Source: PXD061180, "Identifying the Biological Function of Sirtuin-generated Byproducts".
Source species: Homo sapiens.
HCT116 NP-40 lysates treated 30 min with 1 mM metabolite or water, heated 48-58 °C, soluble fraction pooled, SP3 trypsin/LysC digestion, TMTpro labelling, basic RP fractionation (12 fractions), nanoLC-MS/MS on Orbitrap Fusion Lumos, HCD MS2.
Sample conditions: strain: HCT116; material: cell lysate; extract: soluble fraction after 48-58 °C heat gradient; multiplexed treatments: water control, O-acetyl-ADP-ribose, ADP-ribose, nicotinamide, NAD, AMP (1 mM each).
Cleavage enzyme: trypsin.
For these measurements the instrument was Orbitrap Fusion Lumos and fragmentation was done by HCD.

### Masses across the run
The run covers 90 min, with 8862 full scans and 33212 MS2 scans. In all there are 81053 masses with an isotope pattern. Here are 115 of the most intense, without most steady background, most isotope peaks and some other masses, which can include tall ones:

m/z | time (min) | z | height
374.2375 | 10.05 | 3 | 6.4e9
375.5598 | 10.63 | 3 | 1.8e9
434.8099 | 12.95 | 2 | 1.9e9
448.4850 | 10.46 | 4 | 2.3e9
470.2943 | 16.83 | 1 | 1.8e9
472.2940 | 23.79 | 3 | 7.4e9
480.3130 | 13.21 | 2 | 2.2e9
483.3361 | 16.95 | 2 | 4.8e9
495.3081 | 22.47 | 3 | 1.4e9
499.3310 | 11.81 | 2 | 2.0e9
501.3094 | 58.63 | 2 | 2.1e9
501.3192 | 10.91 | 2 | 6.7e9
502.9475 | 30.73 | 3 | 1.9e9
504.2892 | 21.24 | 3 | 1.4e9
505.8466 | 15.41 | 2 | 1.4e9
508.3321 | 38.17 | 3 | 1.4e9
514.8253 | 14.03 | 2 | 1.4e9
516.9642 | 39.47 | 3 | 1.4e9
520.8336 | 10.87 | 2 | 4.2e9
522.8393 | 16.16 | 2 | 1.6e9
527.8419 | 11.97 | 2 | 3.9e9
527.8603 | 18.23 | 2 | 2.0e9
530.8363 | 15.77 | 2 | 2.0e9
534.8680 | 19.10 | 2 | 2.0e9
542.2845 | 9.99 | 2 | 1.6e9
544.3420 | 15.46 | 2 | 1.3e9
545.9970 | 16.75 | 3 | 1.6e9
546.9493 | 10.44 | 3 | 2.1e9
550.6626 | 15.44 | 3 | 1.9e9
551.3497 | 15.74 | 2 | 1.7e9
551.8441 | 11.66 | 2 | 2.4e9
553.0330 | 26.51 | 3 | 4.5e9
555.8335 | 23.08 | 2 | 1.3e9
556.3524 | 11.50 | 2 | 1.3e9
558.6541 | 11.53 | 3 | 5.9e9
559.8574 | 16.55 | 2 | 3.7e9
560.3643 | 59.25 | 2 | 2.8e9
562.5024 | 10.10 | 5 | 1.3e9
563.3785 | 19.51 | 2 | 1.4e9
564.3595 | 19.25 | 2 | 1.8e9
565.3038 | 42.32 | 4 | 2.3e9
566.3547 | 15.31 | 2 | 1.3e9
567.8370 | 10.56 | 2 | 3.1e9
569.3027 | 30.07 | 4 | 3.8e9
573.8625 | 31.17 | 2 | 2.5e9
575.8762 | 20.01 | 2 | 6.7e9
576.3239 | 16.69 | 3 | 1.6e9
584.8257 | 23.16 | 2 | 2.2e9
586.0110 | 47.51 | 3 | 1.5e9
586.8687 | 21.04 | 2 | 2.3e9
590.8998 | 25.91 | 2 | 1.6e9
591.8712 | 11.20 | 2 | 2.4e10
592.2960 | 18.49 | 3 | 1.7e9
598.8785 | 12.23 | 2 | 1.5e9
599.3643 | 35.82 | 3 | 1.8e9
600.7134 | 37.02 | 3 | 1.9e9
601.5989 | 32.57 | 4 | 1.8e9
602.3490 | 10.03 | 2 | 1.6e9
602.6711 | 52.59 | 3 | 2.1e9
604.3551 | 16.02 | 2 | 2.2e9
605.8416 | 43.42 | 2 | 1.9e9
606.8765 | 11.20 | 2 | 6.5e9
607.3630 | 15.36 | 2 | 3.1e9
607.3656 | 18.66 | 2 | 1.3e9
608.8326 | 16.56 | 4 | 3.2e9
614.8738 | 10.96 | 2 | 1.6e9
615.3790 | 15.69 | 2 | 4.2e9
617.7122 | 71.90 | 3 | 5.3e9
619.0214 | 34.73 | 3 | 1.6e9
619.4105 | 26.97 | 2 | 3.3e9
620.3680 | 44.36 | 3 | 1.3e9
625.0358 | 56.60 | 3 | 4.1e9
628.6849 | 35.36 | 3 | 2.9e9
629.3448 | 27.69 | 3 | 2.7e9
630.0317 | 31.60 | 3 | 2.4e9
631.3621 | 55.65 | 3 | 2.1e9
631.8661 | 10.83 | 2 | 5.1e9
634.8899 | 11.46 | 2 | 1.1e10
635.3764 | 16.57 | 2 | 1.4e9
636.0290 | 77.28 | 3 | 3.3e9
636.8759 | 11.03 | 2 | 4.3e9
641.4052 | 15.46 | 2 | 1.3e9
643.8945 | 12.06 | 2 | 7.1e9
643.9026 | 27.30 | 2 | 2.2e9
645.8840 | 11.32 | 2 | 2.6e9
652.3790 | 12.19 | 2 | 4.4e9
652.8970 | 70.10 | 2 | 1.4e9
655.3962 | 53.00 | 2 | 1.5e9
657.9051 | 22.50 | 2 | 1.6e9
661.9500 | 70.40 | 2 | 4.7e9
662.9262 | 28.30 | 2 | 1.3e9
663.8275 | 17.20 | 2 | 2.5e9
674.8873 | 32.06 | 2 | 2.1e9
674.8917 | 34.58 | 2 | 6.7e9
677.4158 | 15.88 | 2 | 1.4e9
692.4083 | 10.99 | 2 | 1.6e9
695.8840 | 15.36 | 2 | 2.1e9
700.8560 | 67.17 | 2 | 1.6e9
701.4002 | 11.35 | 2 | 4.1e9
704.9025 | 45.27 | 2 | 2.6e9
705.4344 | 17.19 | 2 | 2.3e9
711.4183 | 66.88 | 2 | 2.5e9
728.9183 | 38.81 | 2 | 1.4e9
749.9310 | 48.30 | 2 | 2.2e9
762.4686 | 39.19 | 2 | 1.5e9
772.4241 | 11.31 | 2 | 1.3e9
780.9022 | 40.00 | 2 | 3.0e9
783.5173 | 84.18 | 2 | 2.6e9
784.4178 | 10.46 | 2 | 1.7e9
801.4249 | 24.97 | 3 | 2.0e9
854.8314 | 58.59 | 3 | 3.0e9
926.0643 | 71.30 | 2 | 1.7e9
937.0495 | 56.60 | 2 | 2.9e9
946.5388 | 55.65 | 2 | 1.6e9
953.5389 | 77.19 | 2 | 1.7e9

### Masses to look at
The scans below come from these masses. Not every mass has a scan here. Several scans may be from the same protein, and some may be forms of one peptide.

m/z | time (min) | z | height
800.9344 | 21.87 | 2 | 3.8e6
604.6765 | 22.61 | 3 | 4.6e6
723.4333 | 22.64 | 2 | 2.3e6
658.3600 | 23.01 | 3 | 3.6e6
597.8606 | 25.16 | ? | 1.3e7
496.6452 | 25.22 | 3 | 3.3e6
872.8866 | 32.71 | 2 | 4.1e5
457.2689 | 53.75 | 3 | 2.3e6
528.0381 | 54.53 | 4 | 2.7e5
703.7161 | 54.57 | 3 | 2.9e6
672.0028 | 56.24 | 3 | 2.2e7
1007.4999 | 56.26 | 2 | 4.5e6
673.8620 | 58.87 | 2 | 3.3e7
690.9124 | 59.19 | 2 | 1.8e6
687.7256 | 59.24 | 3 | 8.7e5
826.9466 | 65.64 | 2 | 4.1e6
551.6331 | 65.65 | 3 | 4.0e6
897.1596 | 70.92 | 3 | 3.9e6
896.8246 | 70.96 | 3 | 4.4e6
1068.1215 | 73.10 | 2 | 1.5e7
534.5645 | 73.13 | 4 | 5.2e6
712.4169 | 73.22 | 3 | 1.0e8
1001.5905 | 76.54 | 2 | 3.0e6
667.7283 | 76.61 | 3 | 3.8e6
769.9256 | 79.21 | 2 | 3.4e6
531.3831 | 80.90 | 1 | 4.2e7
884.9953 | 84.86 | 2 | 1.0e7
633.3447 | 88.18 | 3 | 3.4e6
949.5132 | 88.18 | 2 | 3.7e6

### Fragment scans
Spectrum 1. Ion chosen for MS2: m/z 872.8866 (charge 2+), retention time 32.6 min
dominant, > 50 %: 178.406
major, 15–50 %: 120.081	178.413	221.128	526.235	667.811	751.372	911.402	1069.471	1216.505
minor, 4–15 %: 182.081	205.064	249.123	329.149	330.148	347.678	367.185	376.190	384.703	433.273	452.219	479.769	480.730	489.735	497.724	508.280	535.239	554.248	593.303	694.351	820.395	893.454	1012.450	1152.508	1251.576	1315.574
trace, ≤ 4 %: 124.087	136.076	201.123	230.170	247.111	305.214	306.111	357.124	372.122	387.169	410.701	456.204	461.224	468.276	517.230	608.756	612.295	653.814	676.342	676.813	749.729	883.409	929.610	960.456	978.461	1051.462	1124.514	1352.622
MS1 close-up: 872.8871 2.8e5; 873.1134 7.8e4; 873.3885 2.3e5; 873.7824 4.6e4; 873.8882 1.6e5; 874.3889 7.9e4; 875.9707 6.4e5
Peak assignments:
120.081,imm(F)
136.076,imm(Y)
182.081,y1
305.214,intact tag
306.111,TGM[Oxidation] internal
329.149,y2
433.273,b1
593.303,b2
676.342,b3-H2O
694.351,b3
751.372,b4
883.409,a5
911.402,b5
1012.450,b6
1051.462,b7-H2O
1069.471,b7
1152.508,b8-CH4SO
1216.505,b8
1251.576,b9-CH4SO
1315.574,b9
1352.622,b10-CH4SO
Proposed sequence: [TMTpro]-QC[Carbamidomethyl]TGC[Carbamidomethyl]TGM[Oxidation]VTFY [99%]
Protein: Cystathionine gamma-lyase (CTH, P32929)

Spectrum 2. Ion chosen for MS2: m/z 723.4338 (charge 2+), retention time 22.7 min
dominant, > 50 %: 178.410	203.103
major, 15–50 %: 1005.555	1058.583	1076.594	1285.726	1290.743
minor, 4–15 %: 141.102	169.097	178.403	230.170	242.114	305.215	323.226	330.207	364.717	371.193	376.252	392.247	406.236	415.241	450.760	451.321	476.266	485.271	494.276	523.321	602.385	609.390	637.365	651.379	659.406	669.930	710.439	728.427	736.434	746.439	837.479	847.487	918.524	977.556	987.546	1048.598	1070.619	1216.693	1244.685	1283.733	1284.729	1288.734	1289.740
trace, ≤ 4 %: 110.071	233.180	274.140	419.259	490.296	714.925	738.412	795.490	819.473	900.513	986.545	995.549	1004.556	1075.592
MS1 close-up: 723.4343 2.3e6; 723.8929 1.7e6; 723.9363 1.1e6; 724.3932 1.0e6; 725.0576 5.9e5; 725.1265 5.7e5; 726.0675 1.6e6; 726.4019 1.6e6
Peak assignments:
305.215,intact tag
376.252,b1
451.321,y1
523.321,b2
609.390,y3
651.379,b3
714.925,prec-NH3²⁺
738.412,b4
795.490,y5
819.473,b5-H2O
837.479,b5
995.549,b7
1070.619,y7
Proposed sequence: [TMTpro]-AFQSVGTK[TMTpro] [70%]
Protein: Bifunctional glutamate/proline--tRNA ligase (EPRS1, P07814), if the peptide is right

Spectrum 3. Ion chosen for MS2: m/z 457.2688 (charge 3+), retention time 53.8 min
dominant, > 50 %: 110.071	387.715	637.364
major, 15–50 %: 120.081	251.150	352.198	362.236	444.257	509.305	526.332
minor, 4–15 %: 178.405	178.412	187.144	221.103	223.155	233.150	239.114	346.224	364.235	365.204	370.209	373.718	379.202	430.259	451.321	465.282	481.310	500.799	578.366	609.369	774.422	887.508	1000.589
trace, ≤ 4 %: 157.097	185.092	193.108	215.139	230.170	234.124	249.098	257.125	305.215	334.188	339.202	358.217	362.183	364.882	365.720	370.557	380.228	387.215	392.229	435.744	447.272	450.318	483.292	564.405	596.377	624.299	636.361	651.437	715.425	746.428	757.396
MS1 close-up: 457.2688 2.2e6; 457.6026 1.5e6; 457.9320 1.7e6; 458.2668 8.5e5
Peak assignments:
110.071,imm(H)
120.081,imm(F)
215.139,y2-H2O
221.103,HT-H2O internal
223.155,HL-CO internal
233.150,y2
239.114,HT internal
251.150,HL internal
305.215,intact tag
352.198,y3-H2O
358.217,y6-H2O²⁺
362.236,b1
364.235,HLL internal
370.209,y3
379.202,b4-NH3²⁺
387.715,b4²⁺
435.744,b5-NH3²⁺
444.257,b5²⁺
465.282,y4-H2O
481.310,a2
483.292,y4
500.799,b6²⁺
509.305,b2
578.366,y5-H2O
596.377,y5
609.369,a3
637.364,b3
715.425,y6-H2O
746.428,a4
757.396,b4-NH3
774.422,b4
887.508,b5
1000.589,b6
Proposed sequence: [TMTpro]-GFQHLLHTL [99%]
Protein: Alpha-1-antiproteinase (SERPINA1, P34955, Bos taurus), a common contaminant

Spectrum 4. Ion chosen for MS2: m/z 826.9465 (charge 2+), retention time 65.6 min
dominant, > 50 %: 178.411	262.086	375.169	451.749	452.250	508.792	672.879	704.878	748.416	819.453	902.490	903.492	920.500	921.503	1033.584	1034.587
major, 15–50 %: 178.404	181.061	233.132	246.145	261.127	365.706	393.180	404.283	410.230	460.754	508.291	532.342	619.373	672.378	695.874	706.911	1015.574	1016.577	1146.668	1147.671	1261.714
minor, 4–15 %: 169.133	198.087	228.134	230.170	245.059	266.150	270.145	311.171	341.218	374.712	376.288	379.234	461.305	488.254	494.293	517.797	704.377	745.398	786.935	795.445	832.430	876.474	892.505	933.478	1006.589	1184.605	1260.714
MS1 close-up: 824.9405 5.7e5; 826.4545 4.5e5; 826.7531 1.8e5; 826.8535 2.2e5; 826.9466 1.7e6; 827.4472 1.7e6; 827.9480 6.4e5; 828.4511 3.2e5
Peak assignments:
228.134,y2-H2O
246.145,y2
341.218,LLN internal
375.169,y3-H2O
376.288,a1
393.180,y3
404.283,b1
461.305,b2
488.254,LLNM[Oxidation] internal
532.342,b3
619.373,b4
748.416,b5
819.453,b6
892.505,a7
902.490,b7-H2O
903.492,b7-H2O M+1
920.500,b7
921.503,b7 M+1
1015.574,b8-H2O
1033.584,b8
1146.668,b9
1260.714,b10
Proposed sequence: [TMTpro]-VGASEATLLNM[Oxidation]LN [99%]
Protein: Large ribosomal subunit protein uL10 (RPLP0, P05388) (or a close relative)

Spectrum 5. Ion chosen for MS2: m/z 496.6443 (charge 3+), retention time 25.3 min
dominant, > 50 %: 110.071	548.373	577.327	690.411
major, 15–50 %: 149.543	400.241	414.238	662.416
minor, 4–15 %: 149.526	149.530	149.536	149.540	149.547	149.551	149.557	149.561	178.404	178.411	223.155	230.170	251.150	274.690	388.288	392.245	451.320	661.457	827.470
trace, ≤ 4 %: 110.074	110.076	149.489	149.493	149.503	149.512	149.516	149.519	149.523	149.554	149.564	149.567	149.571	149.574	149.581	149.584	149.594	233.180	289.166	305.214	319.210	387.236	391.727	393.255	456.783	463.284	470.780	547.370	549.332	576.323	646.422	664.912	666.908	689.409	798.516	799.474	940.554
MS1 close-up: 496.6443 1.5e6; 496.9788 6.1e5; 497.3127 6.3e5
Peak assignments:
110.071,imm(H)
223.155,LH-CO internal
251.150,LH internal
274.690,y2²⁺
305.214,intact tag
392.245,b1
414.238,b5²⁺
451.320,y1
463.284,b2
470.780,b6²⁺
548.373,y2
549.332,a3
577.327,b3
661.457,y3
662.416,a4
690.411,b4
798.516,y4
799.474,a5
827.470,b5
940.554,b6
Proposed sequence: [TMTpro]-SANLHLPK[TMTpro] [99%]
Protein: Alpha-1-antiproteinase (SERPINA1, P34955, Bos taurus), a common contaminant

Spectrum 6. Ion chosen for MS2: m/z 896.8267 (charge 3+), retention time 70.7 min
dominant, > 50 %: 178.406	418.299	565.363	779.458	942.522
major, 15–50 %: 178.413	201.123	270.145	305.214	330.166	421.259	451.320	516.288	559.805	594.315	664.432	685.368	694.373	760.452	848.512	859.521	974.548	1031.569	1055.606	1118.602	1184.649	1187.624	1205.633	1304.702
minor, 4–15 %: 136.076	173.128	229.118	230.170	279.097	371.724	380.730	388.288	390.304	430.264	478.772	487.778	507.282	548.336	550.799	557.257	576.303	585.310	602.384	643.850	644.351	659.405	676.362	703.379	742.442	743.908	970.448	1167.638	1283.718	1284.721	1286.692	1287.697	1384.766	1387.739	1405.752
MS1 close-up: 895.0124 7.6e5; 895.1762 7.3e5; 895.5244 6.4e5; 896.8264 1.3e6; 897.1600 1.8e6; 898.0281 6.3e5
Peak assignments:
136.076,imm(Y)
173.128,TV-CO internal
201.123,TV internal
229.118,VE internal
279.097,YD internal
305.214,intact tag
330.166,TVE internal
390.304,a1
418.299,b1
451.320,y1
548.336,y2-NH3
557.257,PSGTVD internal
565.363,y2
602.384,b3
659.405,b4
664.432,y3
742.442,b5-H2O
760.452,b5
779.458,y4
859.521,b6
942.522,y5
974.548,b7
1031.569,b8
1055.606,y6
1118.602,b9
1184.649,y7
1187.624,b10-H2O
1205.633,b10
1283.718,y8
1284.721,y8 M+1
1286.692,b11-H2O
1287.697,b11-H2O M+1
1304.702,b11
1384.766,y9
1387.739,b12-H2O
1405.752,b12
Proposed sequence: [TMTpro]-LPSGTVDGSSVTVEIYDVNK[TMTpro] [99%]
Protein: Kelch repeat and BTB domain-containing protein 2 (KBTBD2, Q8IY47)

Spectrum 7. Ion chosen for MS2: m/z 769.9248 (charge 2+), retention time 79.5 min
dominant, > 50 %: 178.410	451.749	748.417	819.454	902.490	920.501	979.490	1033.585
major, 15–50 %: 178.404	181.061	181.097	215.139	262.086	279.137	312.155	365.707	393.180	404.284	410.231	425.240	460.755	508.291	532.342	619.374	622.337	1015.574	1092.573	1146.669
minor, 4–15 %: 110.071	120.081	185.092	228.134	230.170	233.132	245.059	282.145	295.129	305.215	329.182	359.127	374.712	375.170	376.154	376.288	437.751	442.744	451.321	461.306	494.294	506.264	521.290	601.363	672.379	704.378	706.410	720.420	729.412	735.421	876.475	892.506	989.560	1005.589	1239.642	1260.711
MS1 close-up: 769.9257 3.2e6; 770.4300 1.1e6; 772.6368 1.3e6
Relative to scan 4, the neutral mass is about 114.04 Da lighter. Recurring here: that scan's b3, b4, b5, b6, b7, b8, b9 and b10. Moved by the same mass: scan 4's y3 to 279.137 (y2 here).
Peak assignments:
215.139,y2-CH4SO
228.134,LN internal
262.086,NM[Oxidation] internal
279.137,y2
305.215,intact tag
329.182,y3-CH4SO
375.170,y3-H2O
376.154,y3-NH3
376.288,a1
393.180,y3
404.284,b1
461.306,b2
506.264,y4
532.342,b3
601.363,b4-H2O
619.374,b4
720.420,a5
748.417,b5
819.454,b6
892.506,a7
902.490,b7-H2O
920.501,b7
1005.589,a8
1015.574,b8-H2O
1033.585,b8
1146.669,b9
1260.711,b10
Proposed sequence: [TMTpro]-VGASEATLLNM[Oxidation]L [99%]
Protein: Large ribosomal subunit protein uL10 (RPLP0, P05388) (or a close relative)

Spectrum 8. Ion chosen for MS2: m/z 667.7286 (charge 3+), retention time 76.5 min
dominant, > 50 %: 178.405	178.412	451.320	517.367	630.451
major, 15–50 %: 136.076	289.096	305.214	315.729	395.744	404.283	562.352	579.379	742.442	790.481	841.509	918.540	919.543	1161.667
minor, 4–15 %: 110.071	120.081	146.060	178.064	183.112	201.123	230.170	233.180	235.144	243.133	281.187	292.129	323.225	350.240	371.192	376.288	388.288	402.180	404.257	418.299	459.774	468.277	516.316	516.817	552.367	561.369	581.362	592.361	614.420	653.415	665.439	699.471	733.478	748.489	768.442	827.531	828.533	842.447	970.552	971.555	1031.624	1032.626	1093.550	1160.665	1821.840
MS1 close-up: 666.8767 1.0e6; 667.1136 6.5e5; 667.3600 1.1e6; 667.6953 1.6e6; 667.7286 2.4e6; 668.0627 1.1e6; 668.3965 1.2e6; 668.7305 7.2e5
Peak assignments:
136.076,imm(Y)
243.133,LE internal
289.096,C[Carbamidomethyl]Q internal
292.129,YQ internal
305.214,intact tag
371.192,QLE internal
376.288,a1
402.180,LC[Carbamidomethyl]Q internal
404.283,b1
451.320,y1
517.367,b2
561.369,y2-H2O
562.352,y2-NH3
579.379,y2
630.451,b3
742.442,y3
790.481,b4
841.509,y4
918.540,b5
970.552,y5
971.555,y5 M+1
1031.624,b6
1160.665,b7
Proposed sequence: [TMTpro]-VILC[Carbamidomethyl]QLEVYQK[TMTpro] [99%]
Protein: BRCA1-A complex subunit RAP80 (UIMC1, Q96RL1)

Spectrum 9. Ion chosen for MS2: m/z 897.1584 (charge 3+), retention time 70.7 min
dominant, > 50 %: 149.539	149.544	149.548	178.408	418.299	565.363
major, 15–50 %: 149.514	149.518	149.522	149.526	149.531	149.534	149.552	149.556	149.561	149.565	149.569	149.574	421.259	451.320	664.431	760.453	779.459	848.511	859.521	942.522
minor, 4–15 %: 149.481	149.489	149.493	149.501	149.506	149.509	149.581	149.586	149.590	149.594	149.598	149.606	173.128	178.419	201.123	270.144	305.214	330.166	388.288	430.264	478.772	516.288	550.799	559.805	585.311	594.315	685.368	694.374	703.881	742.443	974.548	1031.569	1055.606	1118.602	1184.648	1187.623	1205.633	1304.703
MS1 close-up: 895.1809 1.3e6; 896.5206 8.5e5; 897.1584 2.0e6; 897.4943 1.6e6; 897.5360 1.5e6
Peak assignments:
305.214,intact tag
330.166,TVE internal
418.299,b1
451.320,y1
565.363,y2
664.431,y3
742.443,b5-H2O
760.453,b5
779.459,y4
859.521,b6
942.522,y5
974.548,b7
1031.569,b8
1055.606,y6
1118.602,b9
1184.648,y7
1187.623,b10-H2O
1205.633,b10
1304.703,b11
Proposed sequence: [TMTpro]-LPSGTVDGSSVTVEIYDVNK[TMTpro] as its M+1 isotope [99%]
Protein: Kelch repeat and BTB domain-containing protein 2 (KBTBD2, Q8IY47)

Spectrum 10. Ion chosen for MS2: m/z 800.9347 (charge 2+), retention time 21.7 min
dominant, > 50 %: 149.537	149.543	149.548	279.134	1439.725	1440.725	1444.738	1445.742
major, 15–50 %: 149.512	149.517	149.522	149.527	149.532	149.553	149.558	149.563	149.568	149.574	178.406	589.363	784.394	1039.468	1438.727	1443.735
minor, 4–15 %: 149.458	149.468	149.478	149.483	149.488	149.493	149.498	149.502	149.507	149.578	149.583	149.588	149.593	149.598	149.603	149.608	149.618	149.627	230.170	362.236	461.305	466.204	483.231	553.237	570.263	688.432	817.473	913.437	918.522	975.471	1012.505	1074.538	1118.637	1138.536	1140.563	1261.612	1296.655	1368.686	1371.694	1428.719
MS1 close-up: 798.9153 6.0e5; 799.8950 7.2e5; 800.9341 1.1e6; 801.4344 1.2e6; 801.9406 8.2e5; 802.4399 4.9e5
Peak assignments:
362.236,b1
461.305,b2
466.204,y5-NH3
483.231,y5
553.237,y6-NH3
570.263,y6
589.363,b3
688.432,b4
784.394,y8
817.473,b5
913.437,y9
918.522,b6
1012.505,y10
1118.637,b8
1140.563,y11
Proposed sequence: [TMTpro]-GVQVETISPGD[Dehydrated]GR [35%]
Protein: Peptidyl-prolyl cis-trans isomerase FKBP1A (FKBP1A, P62942), if the peptide is right

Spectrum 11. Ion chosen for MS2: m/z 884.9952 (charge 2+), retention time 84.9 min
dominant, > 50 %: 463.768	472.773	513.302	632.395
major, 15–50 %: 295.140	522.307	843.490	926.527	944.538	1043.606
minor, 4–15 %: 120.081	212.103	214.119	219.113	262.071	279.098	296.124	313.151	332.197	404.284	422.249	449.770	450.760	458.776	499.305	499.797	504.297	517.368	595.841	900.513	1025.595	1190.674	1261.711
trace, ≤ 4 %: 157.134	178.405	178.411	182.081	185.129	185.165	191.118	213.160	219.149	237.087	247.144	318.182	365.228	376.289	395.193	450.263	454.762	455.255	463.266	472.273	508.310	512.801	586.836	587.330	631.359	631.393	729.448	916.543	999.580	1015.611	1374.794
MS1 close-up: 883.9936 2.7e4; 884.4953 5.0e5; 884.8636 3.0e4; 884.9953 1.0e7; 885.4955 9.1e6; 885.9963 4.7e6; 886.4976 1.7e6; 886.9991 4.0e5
Peak assignments:
120.081,imm(F)
182.081,y1
279.098,y2-NH3
295.140,PNT-H2O internal
296.124,y2
313.151,PNT internal
318.182,VFA internal
332.197,FAL internal
376.289,a1
395.193,y3
404.284,b1
517.368,b2
632.395,b3
729.448,b4
843.490,b5
916.543,a6
926.527,b6-H2O
944.538,b6
1015.611,a7
1025.595,b7-H2O
1043.606,b7
1190.674,b8
1261.711,b9
1374.794,b10
Proposed sequence: [TMTpro]-VLDPNTVFALVNY [99%]
Protein: Alpha-1-antiproteinase (SERPINA1, P34955, Bos taurus), a common contaminant

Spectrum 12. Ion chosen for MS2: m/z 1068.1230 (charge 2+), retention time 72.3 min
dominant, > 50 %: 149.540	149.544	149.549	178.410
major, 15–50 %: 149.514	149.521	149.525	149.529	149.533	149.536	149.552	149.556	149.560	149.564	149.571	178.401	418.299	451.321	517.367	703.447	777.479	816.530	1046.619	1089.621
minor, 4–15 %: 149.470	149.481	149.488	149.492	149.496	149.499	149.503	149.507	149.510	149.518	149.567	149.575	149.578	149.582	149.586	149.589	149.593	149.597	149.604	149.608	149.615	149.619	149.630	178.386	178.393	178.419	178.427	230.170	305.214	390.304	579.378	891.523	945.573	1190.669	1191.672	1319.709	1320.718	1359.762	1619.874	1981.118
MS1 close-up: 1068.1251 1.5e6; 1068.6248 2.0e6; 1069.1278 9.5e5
Peak assignments:
305.214,intact tag
390.304,a1
418.299,b1
451.321,y1
517.367,b2
579.378,y2
703.447,b3
777.479,y4
816.530,b4
891.523,y5
945.573,b5
1046.619,b6
1089.621,y7
1190.669,y8
1191.672,y8 M+1
1319.709,y9
1320.718,y9 M+1
Proposed sequence: [TMTpro]-LVWIETPTNPTQK[TMTpro] [99%]
Protein: Cystathionine gamma-lyase (CTH, P32929)

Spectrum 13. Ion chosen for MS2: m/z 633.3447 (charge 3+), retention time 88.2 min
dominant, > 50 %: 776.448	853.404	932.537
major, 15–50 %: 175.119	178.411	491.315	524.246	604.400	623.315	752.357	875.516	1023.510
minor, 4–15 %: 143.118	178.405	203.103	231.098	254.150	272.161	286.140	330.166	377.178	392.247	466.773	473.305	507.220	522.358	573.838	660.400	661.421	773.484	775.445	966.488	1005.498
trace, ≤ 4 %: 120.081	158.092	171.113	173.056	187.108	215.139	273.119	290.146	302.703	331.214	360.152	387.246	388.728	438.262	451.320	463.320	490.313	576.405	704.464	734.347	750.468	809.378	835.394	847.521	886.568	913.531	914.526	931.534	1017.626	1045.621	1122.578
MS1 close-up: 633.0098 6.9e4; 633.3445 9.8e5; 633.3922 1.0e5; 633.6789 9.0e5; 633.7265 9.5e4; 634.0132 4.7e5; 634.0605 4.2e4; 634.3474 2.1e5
Peak assignments:
120.081,imm(F)
143.118,LG-CO internal
158.092,y1-NH3
171.113,LG internal
173.056,GD internal
175.119,y1
203.103,TE-CO internal
215.139,IT internal
231.098,TE internal
254.150,GIT-H2O internal
272.161,GIT internal
273.119,y2-NH3
286.140,LGD internal
290.146,y2
330.166,TEV internal
360.152,y3-NH3
377.178,y3
392.247,b1
463.320,a2
473.305,b2-H2O
491.315,b2
507.220,y4-NH3
524.246,y4
576.405,a3
604.400,b3
623.315,y5
661.421,b4
734.347,y6-H2O
752.357,y6
776.448,b5
835.394,y7-H2O
847.521,a6
853.404,y7
875.516,b6
914.526,b7-H2O
932.537,b7
966.488,y8
1005.498,y9-H2O
1017.626,a8
1023.510,y9
1045.621,b8
1122.578,y10
Proposed sequence: [TMTpro]-SVLGDVGITEVFSDR [99%]
Protein: Alpha-1-antiproteinase (SERPINA1, P34955, Bos taurus), a common contaminant
Probable co-eluting peptide: [TMTpro]-GAVGALLVYDIAK[TMTpro] [z=3] - y1 451.320, y2 522.358, b5 660.400, y4 750.468, b6 773.484, b7 886.568, y5 913.531

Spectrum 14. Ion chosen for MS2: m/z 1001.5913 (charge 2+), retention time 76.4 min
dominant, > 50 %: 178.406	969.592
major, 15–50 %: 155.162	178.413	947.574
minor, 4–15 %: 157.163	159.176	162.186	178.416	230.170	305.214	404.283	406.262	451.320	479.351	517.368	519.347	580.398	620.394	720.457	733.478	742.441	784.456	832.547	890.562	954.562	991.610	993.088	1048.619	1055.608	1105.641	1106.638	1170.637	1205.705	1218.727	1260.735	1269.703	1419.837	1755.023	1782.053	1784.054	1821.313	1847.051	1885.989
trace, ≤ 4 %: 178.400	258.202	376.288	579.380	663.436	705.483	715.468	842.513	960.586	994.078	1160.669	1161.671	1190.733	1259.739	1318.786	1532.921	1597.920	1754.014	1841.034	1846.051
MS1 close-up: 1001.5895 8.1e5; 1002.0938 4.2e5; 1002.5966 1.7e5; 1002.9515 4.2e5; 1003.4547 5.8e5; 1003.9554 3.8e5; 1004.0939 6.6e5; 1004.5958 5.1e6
Peak assignments:
305.214,intact tag
376.288,a1
404.283,b1
451.320,y1
517.368,b2
579.380,y2
742.441,y3
1160.669,b7
1161.671,b7 M+1
1259.739,b8
1260.735,b8 M+1
Proposed sequence: [TMTpro]-VILC[Carbamidomethyl]QLEVYQK[TMTpro] as its M+1 isotope [75%]
Protein: BRCA1-A complex subunit RAP80 (UIMC1, Q96RL1), if the peptide is right

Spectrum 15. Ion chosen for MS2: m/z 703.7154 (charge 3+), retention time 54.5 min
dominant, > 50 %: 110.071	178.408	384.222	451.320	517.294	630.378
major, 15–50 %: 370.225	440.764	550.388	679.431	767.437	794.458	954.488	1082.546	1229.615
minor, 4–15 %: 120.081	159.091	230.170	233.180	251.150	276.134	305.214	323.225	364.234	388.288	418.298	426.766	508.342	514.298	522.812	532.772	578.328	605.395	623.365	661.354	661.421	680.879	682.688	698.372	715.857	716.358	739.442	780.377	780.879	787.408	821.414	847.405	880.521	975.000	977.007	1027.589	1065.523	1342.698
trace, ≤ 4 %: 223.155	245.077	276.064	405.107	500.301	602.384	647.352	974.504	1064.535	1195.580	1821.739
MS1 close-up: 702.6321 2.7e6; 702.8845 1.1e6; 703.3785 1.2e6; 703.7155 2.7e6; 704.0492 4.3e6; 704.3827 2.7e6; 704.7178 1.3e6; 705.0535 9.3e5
Peak assignments:
110.071,imm(H)
120.081,imm(F)
223.155,LH-CO internal
245.077,DE internal
251.150,LH internal
276.064,C[Carbamidomethyl]D internal
276.134,FQ internal
305.214,intact tag
364.234,LHL internal
384.222,b4²⁺
405.107,C[Carbamidomethyl]DE internal
440.764,b5²⁺
451.320,y1
514.298,b6²⁺
517.294,b2
532.772,y6-H2O²⁺
550.388,y2
578.328,b7²⁺
602.384,a3
630.378,b3
661.421,y3-H2O
679.431,y3
715.857,b9²⁺
716.358,b9²⁺ M+1
739.442,a4
767.437,b4
780.377,b10²⁺
780.879,b10²⁺ M+1
794.458,y4
880.521,b5
954.488,y5
1027.589,b6
1064.535,y6-H2O
1065.523,y6-NH3
1082.546,y6
1229.615,y7
1342.698,y8
Proposed sequence: [TMTpro]-PDLHLFQC[Carbamidomethyl]DEVK[TMTpro] [99%]
Protein: Epidermal growth factor receptor kinase substrate 8 (EPS8, Q12929)

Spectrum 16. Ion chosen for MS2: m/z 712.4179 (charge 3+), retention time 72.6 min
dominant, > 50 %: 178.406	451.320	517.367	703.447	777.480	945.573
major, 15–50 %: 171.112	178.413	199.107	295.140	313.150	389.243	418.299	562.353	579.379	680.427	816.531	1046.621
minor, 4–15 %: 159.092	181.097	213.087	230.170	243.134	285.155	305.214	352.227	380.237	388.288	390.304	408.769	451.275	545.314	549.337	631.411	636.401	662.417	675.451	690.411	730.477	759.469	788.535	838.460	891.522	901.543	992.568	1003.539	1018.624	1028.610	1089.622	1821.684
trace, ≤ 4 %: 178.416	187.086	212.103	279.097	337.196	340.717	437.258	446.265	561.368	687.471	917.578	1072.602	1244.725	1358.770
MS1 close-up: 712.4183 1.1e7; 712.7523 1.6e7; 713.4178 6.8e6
Same neutral mass as scan 12, at another charge and at about the same time. The peaks in common include that scan's b4, b5, b6, y1, y2, y4, y5 and y7.
Peak assignments:
159.092,imm(W)
171.112,TP-CO internal
181.097,TP-H2O internal
199.107,TP internal
212.103,NP internal
243.134,IE internal
295.140,PTN-H2O internal
305.214,intact tag
313.150,PTN internal
340.717,y3²⁺
380.237,y4-H2O²⁺
389.243,y4²⁺
390.304,a1
418.299,b1
437.258,y5-H2O²⁺
446.265,y5²⁺
451.320,y1
517.367,b2
545.314,y7²⁺
561.368,y2-H2O
562.353,y2-NH3
579.379,y2
662.417,y3-H2O
675.451,a3
680.427,y3
703.447,b3
759.469,y4-H2O
777.480,y4
788.535,a4
816.531,b4
891.522,y5
917.578,a5
945.573,b5
992.568,y6
1018.624,a6
1028.610,b6-H2O
1046.621,b6
1072.602,y7-NH3
1089.622,y7
1244.725,b8
1358.770,b9
Proposed sequence: [TMTpro]-LVWIETPTNPTQK[TMTpro] [99%]
Protein: Cystathionine gamma-lyase (CTH, P32929)

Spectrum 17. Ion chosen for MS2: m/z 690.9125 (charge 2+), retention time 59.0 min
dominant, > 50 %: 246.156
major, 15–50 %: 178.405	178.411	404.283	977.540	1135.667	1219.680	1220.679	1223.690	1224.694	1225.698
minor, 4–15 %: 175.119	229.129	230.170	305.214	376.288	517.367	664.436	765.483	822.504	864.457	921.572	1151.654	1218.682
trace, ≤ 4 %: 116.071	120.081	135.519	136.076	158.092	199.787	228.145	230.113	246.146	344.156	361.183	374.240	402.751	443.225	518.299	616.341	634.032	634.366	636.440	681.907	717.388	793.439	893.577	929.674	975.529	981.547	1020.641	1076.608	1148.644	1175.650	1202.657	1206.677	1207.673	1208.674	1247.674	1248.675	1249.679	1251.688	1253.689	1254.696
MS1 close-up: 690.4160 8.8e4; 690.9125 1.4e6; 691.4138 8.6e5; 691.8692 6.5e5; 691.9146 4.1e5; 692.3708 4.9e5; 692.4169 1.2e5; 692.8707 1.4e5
Peak assignments:
120.081,imm(F)
158.092,y1-NH3
175.119,y1
228.145,y2-H2O
229.129,y2-NH3
246.156,y2
305.214,intact tag
344.156,y3-NH3
361.183,y3
376.288,a1
404.283,b1
443.225,y4-NH3
517.367,b2
616.341,y6
636.440,a3
664.436,b3
681.907,prec-H2O²⁺
717.388,y7
765.483,b4
822.504,b5
864.457,y8
893.577,a6
921.572,b6
977.540,y9
1020.641,b7
1135.667,b8
Proposed sequence: [TMTpro]-VLFTGVVDAR [99%]
Protein: Mediator of DNA damage checkpoint protein 1 (MDC1, Q14676)

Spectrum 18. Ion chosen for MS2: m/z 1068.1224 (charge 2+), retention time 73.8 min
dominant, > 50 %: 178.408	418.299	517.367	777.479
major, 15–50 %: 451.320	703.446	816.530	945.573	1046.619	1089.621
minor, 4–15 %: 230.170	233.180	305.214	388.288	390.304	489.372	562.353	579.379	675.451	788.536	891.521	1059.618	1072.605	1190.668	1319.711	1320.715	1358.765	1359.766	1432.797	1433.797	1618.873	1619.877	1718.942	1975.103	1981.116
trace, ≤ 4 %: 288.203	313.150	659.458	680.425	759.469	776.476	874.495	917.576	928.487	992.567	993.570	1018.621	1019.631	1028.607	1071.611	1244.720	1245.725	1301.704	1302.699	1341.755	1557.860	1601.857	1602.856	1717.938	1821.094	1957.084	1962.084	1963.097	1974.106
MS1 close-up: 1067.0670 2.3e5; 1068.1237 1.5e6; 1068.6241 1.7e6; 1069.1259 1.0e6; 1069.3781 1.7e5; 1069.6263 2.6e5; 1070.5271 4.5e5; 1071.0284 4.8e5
Same precursor as scan 12, but 2 min later. Recurring here: that scan's b6, y1, y2, y4, y5, y7, y8 and y9.
Peak assignments:
305.214,intact tag
313.150,PTN internal
390.304,a1
418.299,b1
451.320,y1
489.372,a2
517.367,b2
562.353,y2-NH3
579.379,y2
675.451,a3
680.425,y3
703.446,b3
759.469,y4-H2O
777.479,y4
788.536,a4
816.530,b4
874.495,y5-NH3
891.521,y5
917.576,a5
945.573,b5
992.567,y6
993.570,y6 M+1
1018.621,a6
1019.631,a6 M+1
1028.607,b6-H2O
1046.619,b6
1059.618,prec-NH3²⁺
1071.611,y7-H2O
1072.605,y7-NH3
1089.621,y7
1190.668,y8
1244.720,b8
1301.704,y9-H2O
1319.711,y9
1320.715,y9 M+1
1358.765,b9
1359.766,b9 M+1
1432.797,y10
1433.797,y10 M+1
1601.857,y11-NH3
1602.856,y11-NH3 M+1
1618.873,y11
1717.938,y12
Proposed sequence: [TMTpro]-LVWIETPTNPTQK[TMTpro] [99%]
Protein: Cystathionine gamma-lyase (CTH, P32929)

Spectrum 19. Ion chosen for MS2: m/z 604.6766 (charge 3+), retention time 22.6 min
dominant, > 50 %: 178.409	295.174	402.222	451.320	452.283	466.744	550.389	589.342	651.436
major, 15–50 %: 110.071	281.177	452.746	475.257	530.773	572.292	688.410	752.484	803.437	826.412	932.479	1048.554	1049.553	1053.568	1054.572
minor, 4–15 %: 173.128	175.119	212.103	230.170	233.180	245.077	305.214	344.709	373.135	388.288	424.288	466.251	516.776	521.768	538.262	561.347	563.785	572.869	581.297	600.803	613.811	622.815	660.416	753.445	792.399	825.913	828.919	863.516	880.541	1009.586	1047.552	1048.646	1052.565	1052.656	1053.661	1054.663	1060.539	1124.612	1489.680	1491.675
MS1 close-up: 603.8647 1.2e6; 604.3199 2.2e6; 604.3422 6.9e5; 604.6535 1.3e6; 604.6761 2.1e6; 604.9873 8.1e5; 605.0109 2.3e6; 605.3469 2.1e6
Peak assignments:
110.071,imm(H)
245.077,DE internal
295.174,b2²⁺
305.214,intact tag
344.709,b3²⁺
373.135,DEQ internal
402.222,b4²⁺
424.288,a1
451.320,y1
452.283,b1
466.744,b5²⁺
521.768,b6-H2O²⁺
530.773,b6²⁺
550.389,y2
561.347,a2
572.292,b7-H2O²⁺
581.297,b7²⁺
589.342,b2
622.815,b8-H2O²⁺
651.436,y3
660.416,a3
688.410,b3
752.484,y4
803.437,b4
863.516,y5-NH3
880.541,y5
932.479,b5
1009.586,y6
1060.539,b6
1124.612,y7
Proposed sequence: [TMTpro]-FHVDEQTTVK[TMTpro] [99%]
Protein: Alpha-1-antiproteinase (SERPINA1, P34955, Bos taurus), a common contaminant

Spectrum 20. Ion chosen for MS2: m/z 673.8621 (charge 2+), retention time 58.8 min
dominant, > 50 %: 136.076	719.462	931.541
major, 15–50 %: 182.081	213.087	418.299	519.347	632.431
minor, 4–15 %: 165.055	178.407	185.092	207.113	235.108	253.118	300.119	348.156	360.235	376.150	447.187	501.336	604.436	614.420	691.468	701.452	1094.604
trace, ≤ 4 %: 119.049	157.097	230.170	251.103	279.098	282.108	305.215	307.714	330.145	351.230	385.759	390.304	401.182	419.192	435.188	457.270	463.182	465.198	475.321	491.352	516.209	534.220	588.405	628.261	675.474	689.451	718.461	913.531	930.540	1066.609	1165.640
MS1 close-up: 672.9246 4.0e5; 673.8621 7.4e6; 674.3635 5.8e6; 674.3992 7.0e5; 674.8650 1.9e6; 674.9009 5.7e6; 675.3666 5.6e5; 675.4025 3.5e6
Peak assignments:
136.076,imm(Y)
157.097,SP-CO internal
182.081,y1
185.092,SP internal
213.087,PD internal
235.108,y2-H2O
251.103,DY-CO internal
253.118,y2
279.098,DY internal
282.108,SPD-H2O internal
300.119,SPD internal
305.215,intact tag
376.150,PDY internal
390.304,a1
418.299,b1
447.187,PDYA internal
463.182,SPDY internal
491.352,a2
501.336,b2-H2O
519.347,b2
604.436,a3
614.420,b3-H2O
628.261,y5
632.431,b3
691.468,a4
701.452,b4-H2O
719.462,b4
913.531,b6-H2O
931.541,b6
1066.609,a7
1094.604,b7
1165.640,b8
Proposed sequence: [TMTpro]-LTISPDYAY [99%]
Protein: Peptidyl-prolyl cis-trans isomerase FKBP1A (FKBP1A, P62942) (or a close relative)

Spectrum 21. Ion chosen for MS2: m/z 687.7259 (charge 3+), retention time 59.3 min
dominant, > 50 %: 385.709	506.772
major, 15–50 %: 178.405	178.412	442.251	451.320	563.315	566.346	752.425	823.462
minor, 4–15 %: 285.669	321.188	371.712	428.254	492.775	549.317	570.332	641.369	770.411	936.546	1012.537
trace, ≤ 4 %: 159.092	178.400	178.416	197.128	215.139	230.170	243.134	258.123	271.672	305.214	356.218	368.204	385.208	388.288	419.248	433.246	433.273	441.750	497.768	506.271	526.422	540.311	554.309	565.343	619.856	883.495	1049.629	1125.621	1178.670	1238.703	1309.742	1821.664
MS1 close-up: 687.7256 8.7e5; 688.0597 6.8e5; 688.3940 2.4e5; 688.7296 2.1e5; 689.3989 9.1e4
Peak assignments:
159.092,imm(W)
215.139,EI-CO internal
243.134,EI internal
258.123,AW internal
285.669,b2²⁺
305.214,intact tag
321.188,b3²⁺
356.218,IEI internal
368.204,y3-NH3²⁺
385.709,b4²⁺
433.246,b5-H2O²⁺
433.273,b1
442.251,b5²⁺
451.320,y1
497.768,b6-H2O²⁺
506.772,b6²⁺
549.317,y2-NH3
554.309,b7-H2O²⁺
563.315,b7²⁺
566.346,y2
570.332,b2
619.856,b8²⁺
641.369,b3
752.425,y3
770.411,b4
823.462,y4
883.495,b5
936.546,y5
1012.537,b6
1049.629,y6
1125.621,b7
1178.670,y7
1238.703,b8
1309.742,b9
Proposed sequence: [TMTpro]-QHAEIEILAWDK[TMTpro] [99%]
Protein: Mediator of DNA damage checkpoint protein 1 (MDC1, Q14676)

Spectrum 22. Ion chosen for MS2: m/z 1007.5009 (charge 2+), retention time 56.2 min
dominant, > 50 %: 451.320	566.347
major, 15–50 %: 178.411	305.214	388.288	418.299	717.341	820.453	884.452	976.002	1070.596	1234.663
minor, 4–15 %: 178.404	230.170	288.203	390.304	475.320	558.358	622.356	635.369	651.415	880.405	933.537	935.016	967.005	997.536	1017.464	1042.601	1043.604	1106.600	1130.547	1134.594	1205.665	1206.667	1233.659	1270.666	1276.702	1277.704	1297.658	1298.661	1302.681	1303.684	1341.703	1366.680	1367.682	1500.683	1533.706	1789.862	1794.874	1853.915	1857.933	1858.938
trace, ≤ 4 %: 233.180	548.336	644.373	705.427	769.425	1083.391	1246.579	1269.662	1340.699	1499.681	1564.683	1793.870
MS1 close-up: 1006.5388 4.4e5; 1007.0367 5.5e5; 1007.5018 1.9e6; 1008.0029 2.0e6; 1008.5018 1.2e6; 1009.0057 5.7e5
Peak assignments:
305.214,intact tag
390.304,a1
418.299,b1
451.320,y1
475.320,b2
548.336,y2-H2O
558.358,b3-CH4SO
566.347,y2
622.356,b3
705.427,b4-CH4SO
717.341,y3
769.425,b4
820.453,b5-CH4SO
880.405,y4
884.452,b5
933.537,b6-CH4SO
997.536,b6
1017.464,y5
1070.596,b7-CH4SO
1106.600,a7
1130.547,y6
1134.594,b7
1233.659,b8-CH4SO
1269.662,a8
1297.658,b8
1499.681,b10-CH4SO
Proposed sequence: [TMTpro]-LGM[Oxidation]FDLHYC[Trioxidation]DK[TMTpro] [90%]
Protein: Alpha-1-antiproteinase (SERPINA1, P34955, Bos taurus), a common contaminant

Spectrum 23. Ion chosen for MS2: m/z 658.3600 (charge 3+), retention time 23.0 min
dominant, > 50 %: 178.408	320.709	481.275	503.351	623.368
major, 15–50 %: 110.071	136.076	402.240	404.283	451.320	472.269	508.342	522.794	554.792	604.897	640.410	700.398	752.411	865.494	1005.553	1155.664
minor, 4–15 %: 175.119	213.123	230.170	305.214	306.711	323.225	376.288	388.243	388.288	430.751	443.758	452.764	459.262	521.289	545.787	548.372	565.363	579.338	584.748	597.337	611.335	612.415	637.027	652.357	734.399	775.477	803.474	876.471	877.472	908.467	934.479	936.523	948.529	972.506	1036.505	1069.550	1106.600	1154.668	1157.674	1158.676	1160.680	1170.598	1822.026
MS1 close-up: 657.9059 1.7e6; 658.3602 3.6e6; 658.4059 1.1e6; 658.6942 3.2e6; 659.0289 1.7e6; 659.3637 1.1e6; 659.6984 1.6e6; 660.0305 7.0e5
Peak assignments:
110.071,imm(H)
136.076,imm(Y)
305.214,intact tag
320.709,b3²⁺
376.288,a1
402.240,b4²⁺
404.283,b1
443.758,b5-H2O²⁺
451.320,y1
452.764,b5²⁺
472.269,b6-H2O²⁺
481.275,b6²⁺
503.351,b2
508.342,y2
545.787,b7-H2O²⁺
554.792,b7²⁺
611.335,b8²⁺
612.415,a3
623.368,y3
637.027,prec-CH4SO³⁺
640.410,b3
652.357,prec-H2O³⁺
734.399,y4-H2O
752.411,y4
775.477,a4
803.474,b4
865.494,y5
948.529,y6-CH4SO
1005.553,y7-CH4SO
1069.550,y7
1106.600,y8-CH4SO
1170.598,y8
Proposed sequence: [TMTpro]-VVHYTGM[Oxidation]LEDGK[TMTpro] [99%]
Protein: Peptidyl-prolyl cis-trans isomerase FKBP1A (FKBP1A, P62942)

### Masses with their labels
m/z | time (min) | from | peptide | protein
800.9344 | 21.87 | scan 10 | [TMTpro]-GVQVETISPGD[Dehydrated]GR (only a guess) | FKBP1A, if the peptide is right
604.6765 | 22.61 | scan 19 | [TMTpro]-FHVDEQTTVK[TMTpro] | SERPINA1 of Bos taurus, a contaminant
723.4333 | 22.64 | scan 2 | [TMTpro]-AFQSVGTK[TMTpro] (uncertain) | EPRS1, if the peptide is right
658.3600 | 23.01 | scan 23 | [TMTpro]-VVHYTGM[Oxidation]LEDGK[TMTpro] | FKBP1A
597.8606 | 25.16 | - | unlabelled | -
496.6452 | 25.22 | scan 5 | [TMTpro]-SANLHLPK[TMTpro] | SERPINA1 of Bos taurus, a contaminant
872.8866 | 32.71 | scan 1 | [TMTpro]-QC[Carbamidomethyl]TGC[Carbamidomethyl]TGM[Oxidation]VTFY | CTH
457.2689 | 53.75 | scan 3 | [TMTpro]-GFQHLLHTL | SERPINA1 of Bos taurus, a contaminant
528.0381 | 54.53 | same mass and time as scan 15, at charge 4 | [TMTpro]-PDLHLFQC[Carbamidomethyl]DEVK[TMTpro] | EPS8
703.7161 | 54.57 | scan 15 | [TMTpro]-PDLHLFQC[Carbamidomethyl]DEVK[TMTpro] | EPS8
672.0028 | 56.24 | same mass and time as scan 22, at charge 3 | [TMTpro]-LGM[Oxidation]FDLHYC[Trioxidation]DK[TMTpro] | SERPINA1 of Bos taurus, a contaminant
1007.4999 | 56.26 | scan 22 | [TMTpro]-LGM[Oxidation]FDLHYC[Trioxidation]DK[TMTpro] | SERPINA1 of Bos taurus, a contaminant
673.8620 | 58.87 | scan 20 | [TMTpro]-LTISPDYAY | FKBP1A (or a close relative)
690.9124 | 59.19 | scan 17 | [TMTpro]-VLFTGVVDAR | MDC1
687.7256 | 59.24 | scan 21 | [TMTpro]-QHAEIEILAWDK[TMTpro] | MDC1
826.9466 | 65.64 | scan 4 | [TMTpro]-VGASEATLLNM[Oxidation]LN | RPLP0 (or a close relative)
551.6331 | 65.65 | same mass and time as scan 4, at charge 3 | [TMTpro]-VGASEATLLNM[Oxidation]LN | RPLP0 (or a close relative)
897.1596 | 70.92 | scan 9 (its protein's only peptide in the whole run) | [TMTpro]-LPSGTVDGSSVTVEIYDVNK[TMTpro] as its M+1 isotope | KBTBD2 (rests on one peptide)
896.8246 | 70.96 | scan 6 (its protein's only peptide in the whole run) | [TMTpro]-LPSGTVDGSSVTVEIYDVNK[TMTpro] | KBTBD2 (rests on one peptide)
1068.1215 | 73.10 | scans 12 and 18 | [TMTpro]-LVWIETPTNPTQK[TMTpro] | CTH
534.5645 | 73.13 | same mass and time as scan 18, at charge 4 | [TMTpro]-LVWIETPTNPTQK[TMTpro] | CTH
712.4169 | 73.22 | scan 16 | [TMTpro]-LVWIETPTNPTQK[TMTpro] | CTH
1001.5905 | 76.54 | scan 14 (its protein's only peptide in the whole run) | [TMTpro]-VILC[Carbamidomethyl]QLEVYQK[TMTpro] as its M+1 isotope (uncertain) | UIMC1, if the peptide is right (rests on one peptide)
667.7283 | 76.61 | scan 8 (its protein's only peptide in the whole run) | [TMTpro]-VILC[Carbamidomethyl]QLEVYQK[TMTpro] | UIMC1 (rests on one peptide)
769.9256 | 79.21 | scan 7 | [TMTpro]-VGASEATLLNM[Oxidation]L | RPLP0 (or a close relative)
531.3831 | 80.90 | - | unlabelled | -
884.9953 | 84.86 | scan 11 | [TMTpro]-VLDPNTVFALVNY | SERPINA1 of Bos taurus, a contaminant
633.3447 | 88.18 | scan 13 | [TMTpro]-SVLGDVGITEVFSDR | SERPINA1 of Bos taurus, a contaminant
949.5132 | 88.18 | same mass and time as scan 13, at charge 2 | [TMTpro]-SVLGDVGITEVFSDR | SERPINA1 of Bos taurus, a contaminant

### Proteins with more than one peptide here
- Scans 1, 12, 16 and 18: 2 peptides of Cystathionine gamma-lyase (CTH, P32929). These scans cover residues 153-165 and 306-317 of its 405 residues.
- Scans 3, 5, 11, 13, 19 and 22: 6 peptides of Alpha-1-antiproteinase (SERPINA1, P34955, Bos taurus), a common contaminant. These scans cover residues 117-125, 197-209, 230-239, 246-256, 305-312 and 323-337 of its 416 residues.
- Scans 4 and 7: 2 peptides of Large ribosomal subunit protein uL10 (RPLP0, P05388). These scans cover residues 167-179 of its 317 residues. Each could also come from a close relative.
- Scans 17 and 21: 2 peptides of Mediator of DNA damage checkpoint protein 1 (MDC1, Q14676). These scans cover residues 74-85 and 1895-1904 of its 2089 residues.
- Scans 20 and 23: 2 peptides of Peptidyl-prolyl cis-trans isomerase FKBP1A (FKBP1A, P62942). These scans cover residues 24-35 and 75-83 of its 108 residues. 1 of the peptides could also come from a close relative. Scan 10 may belong here too.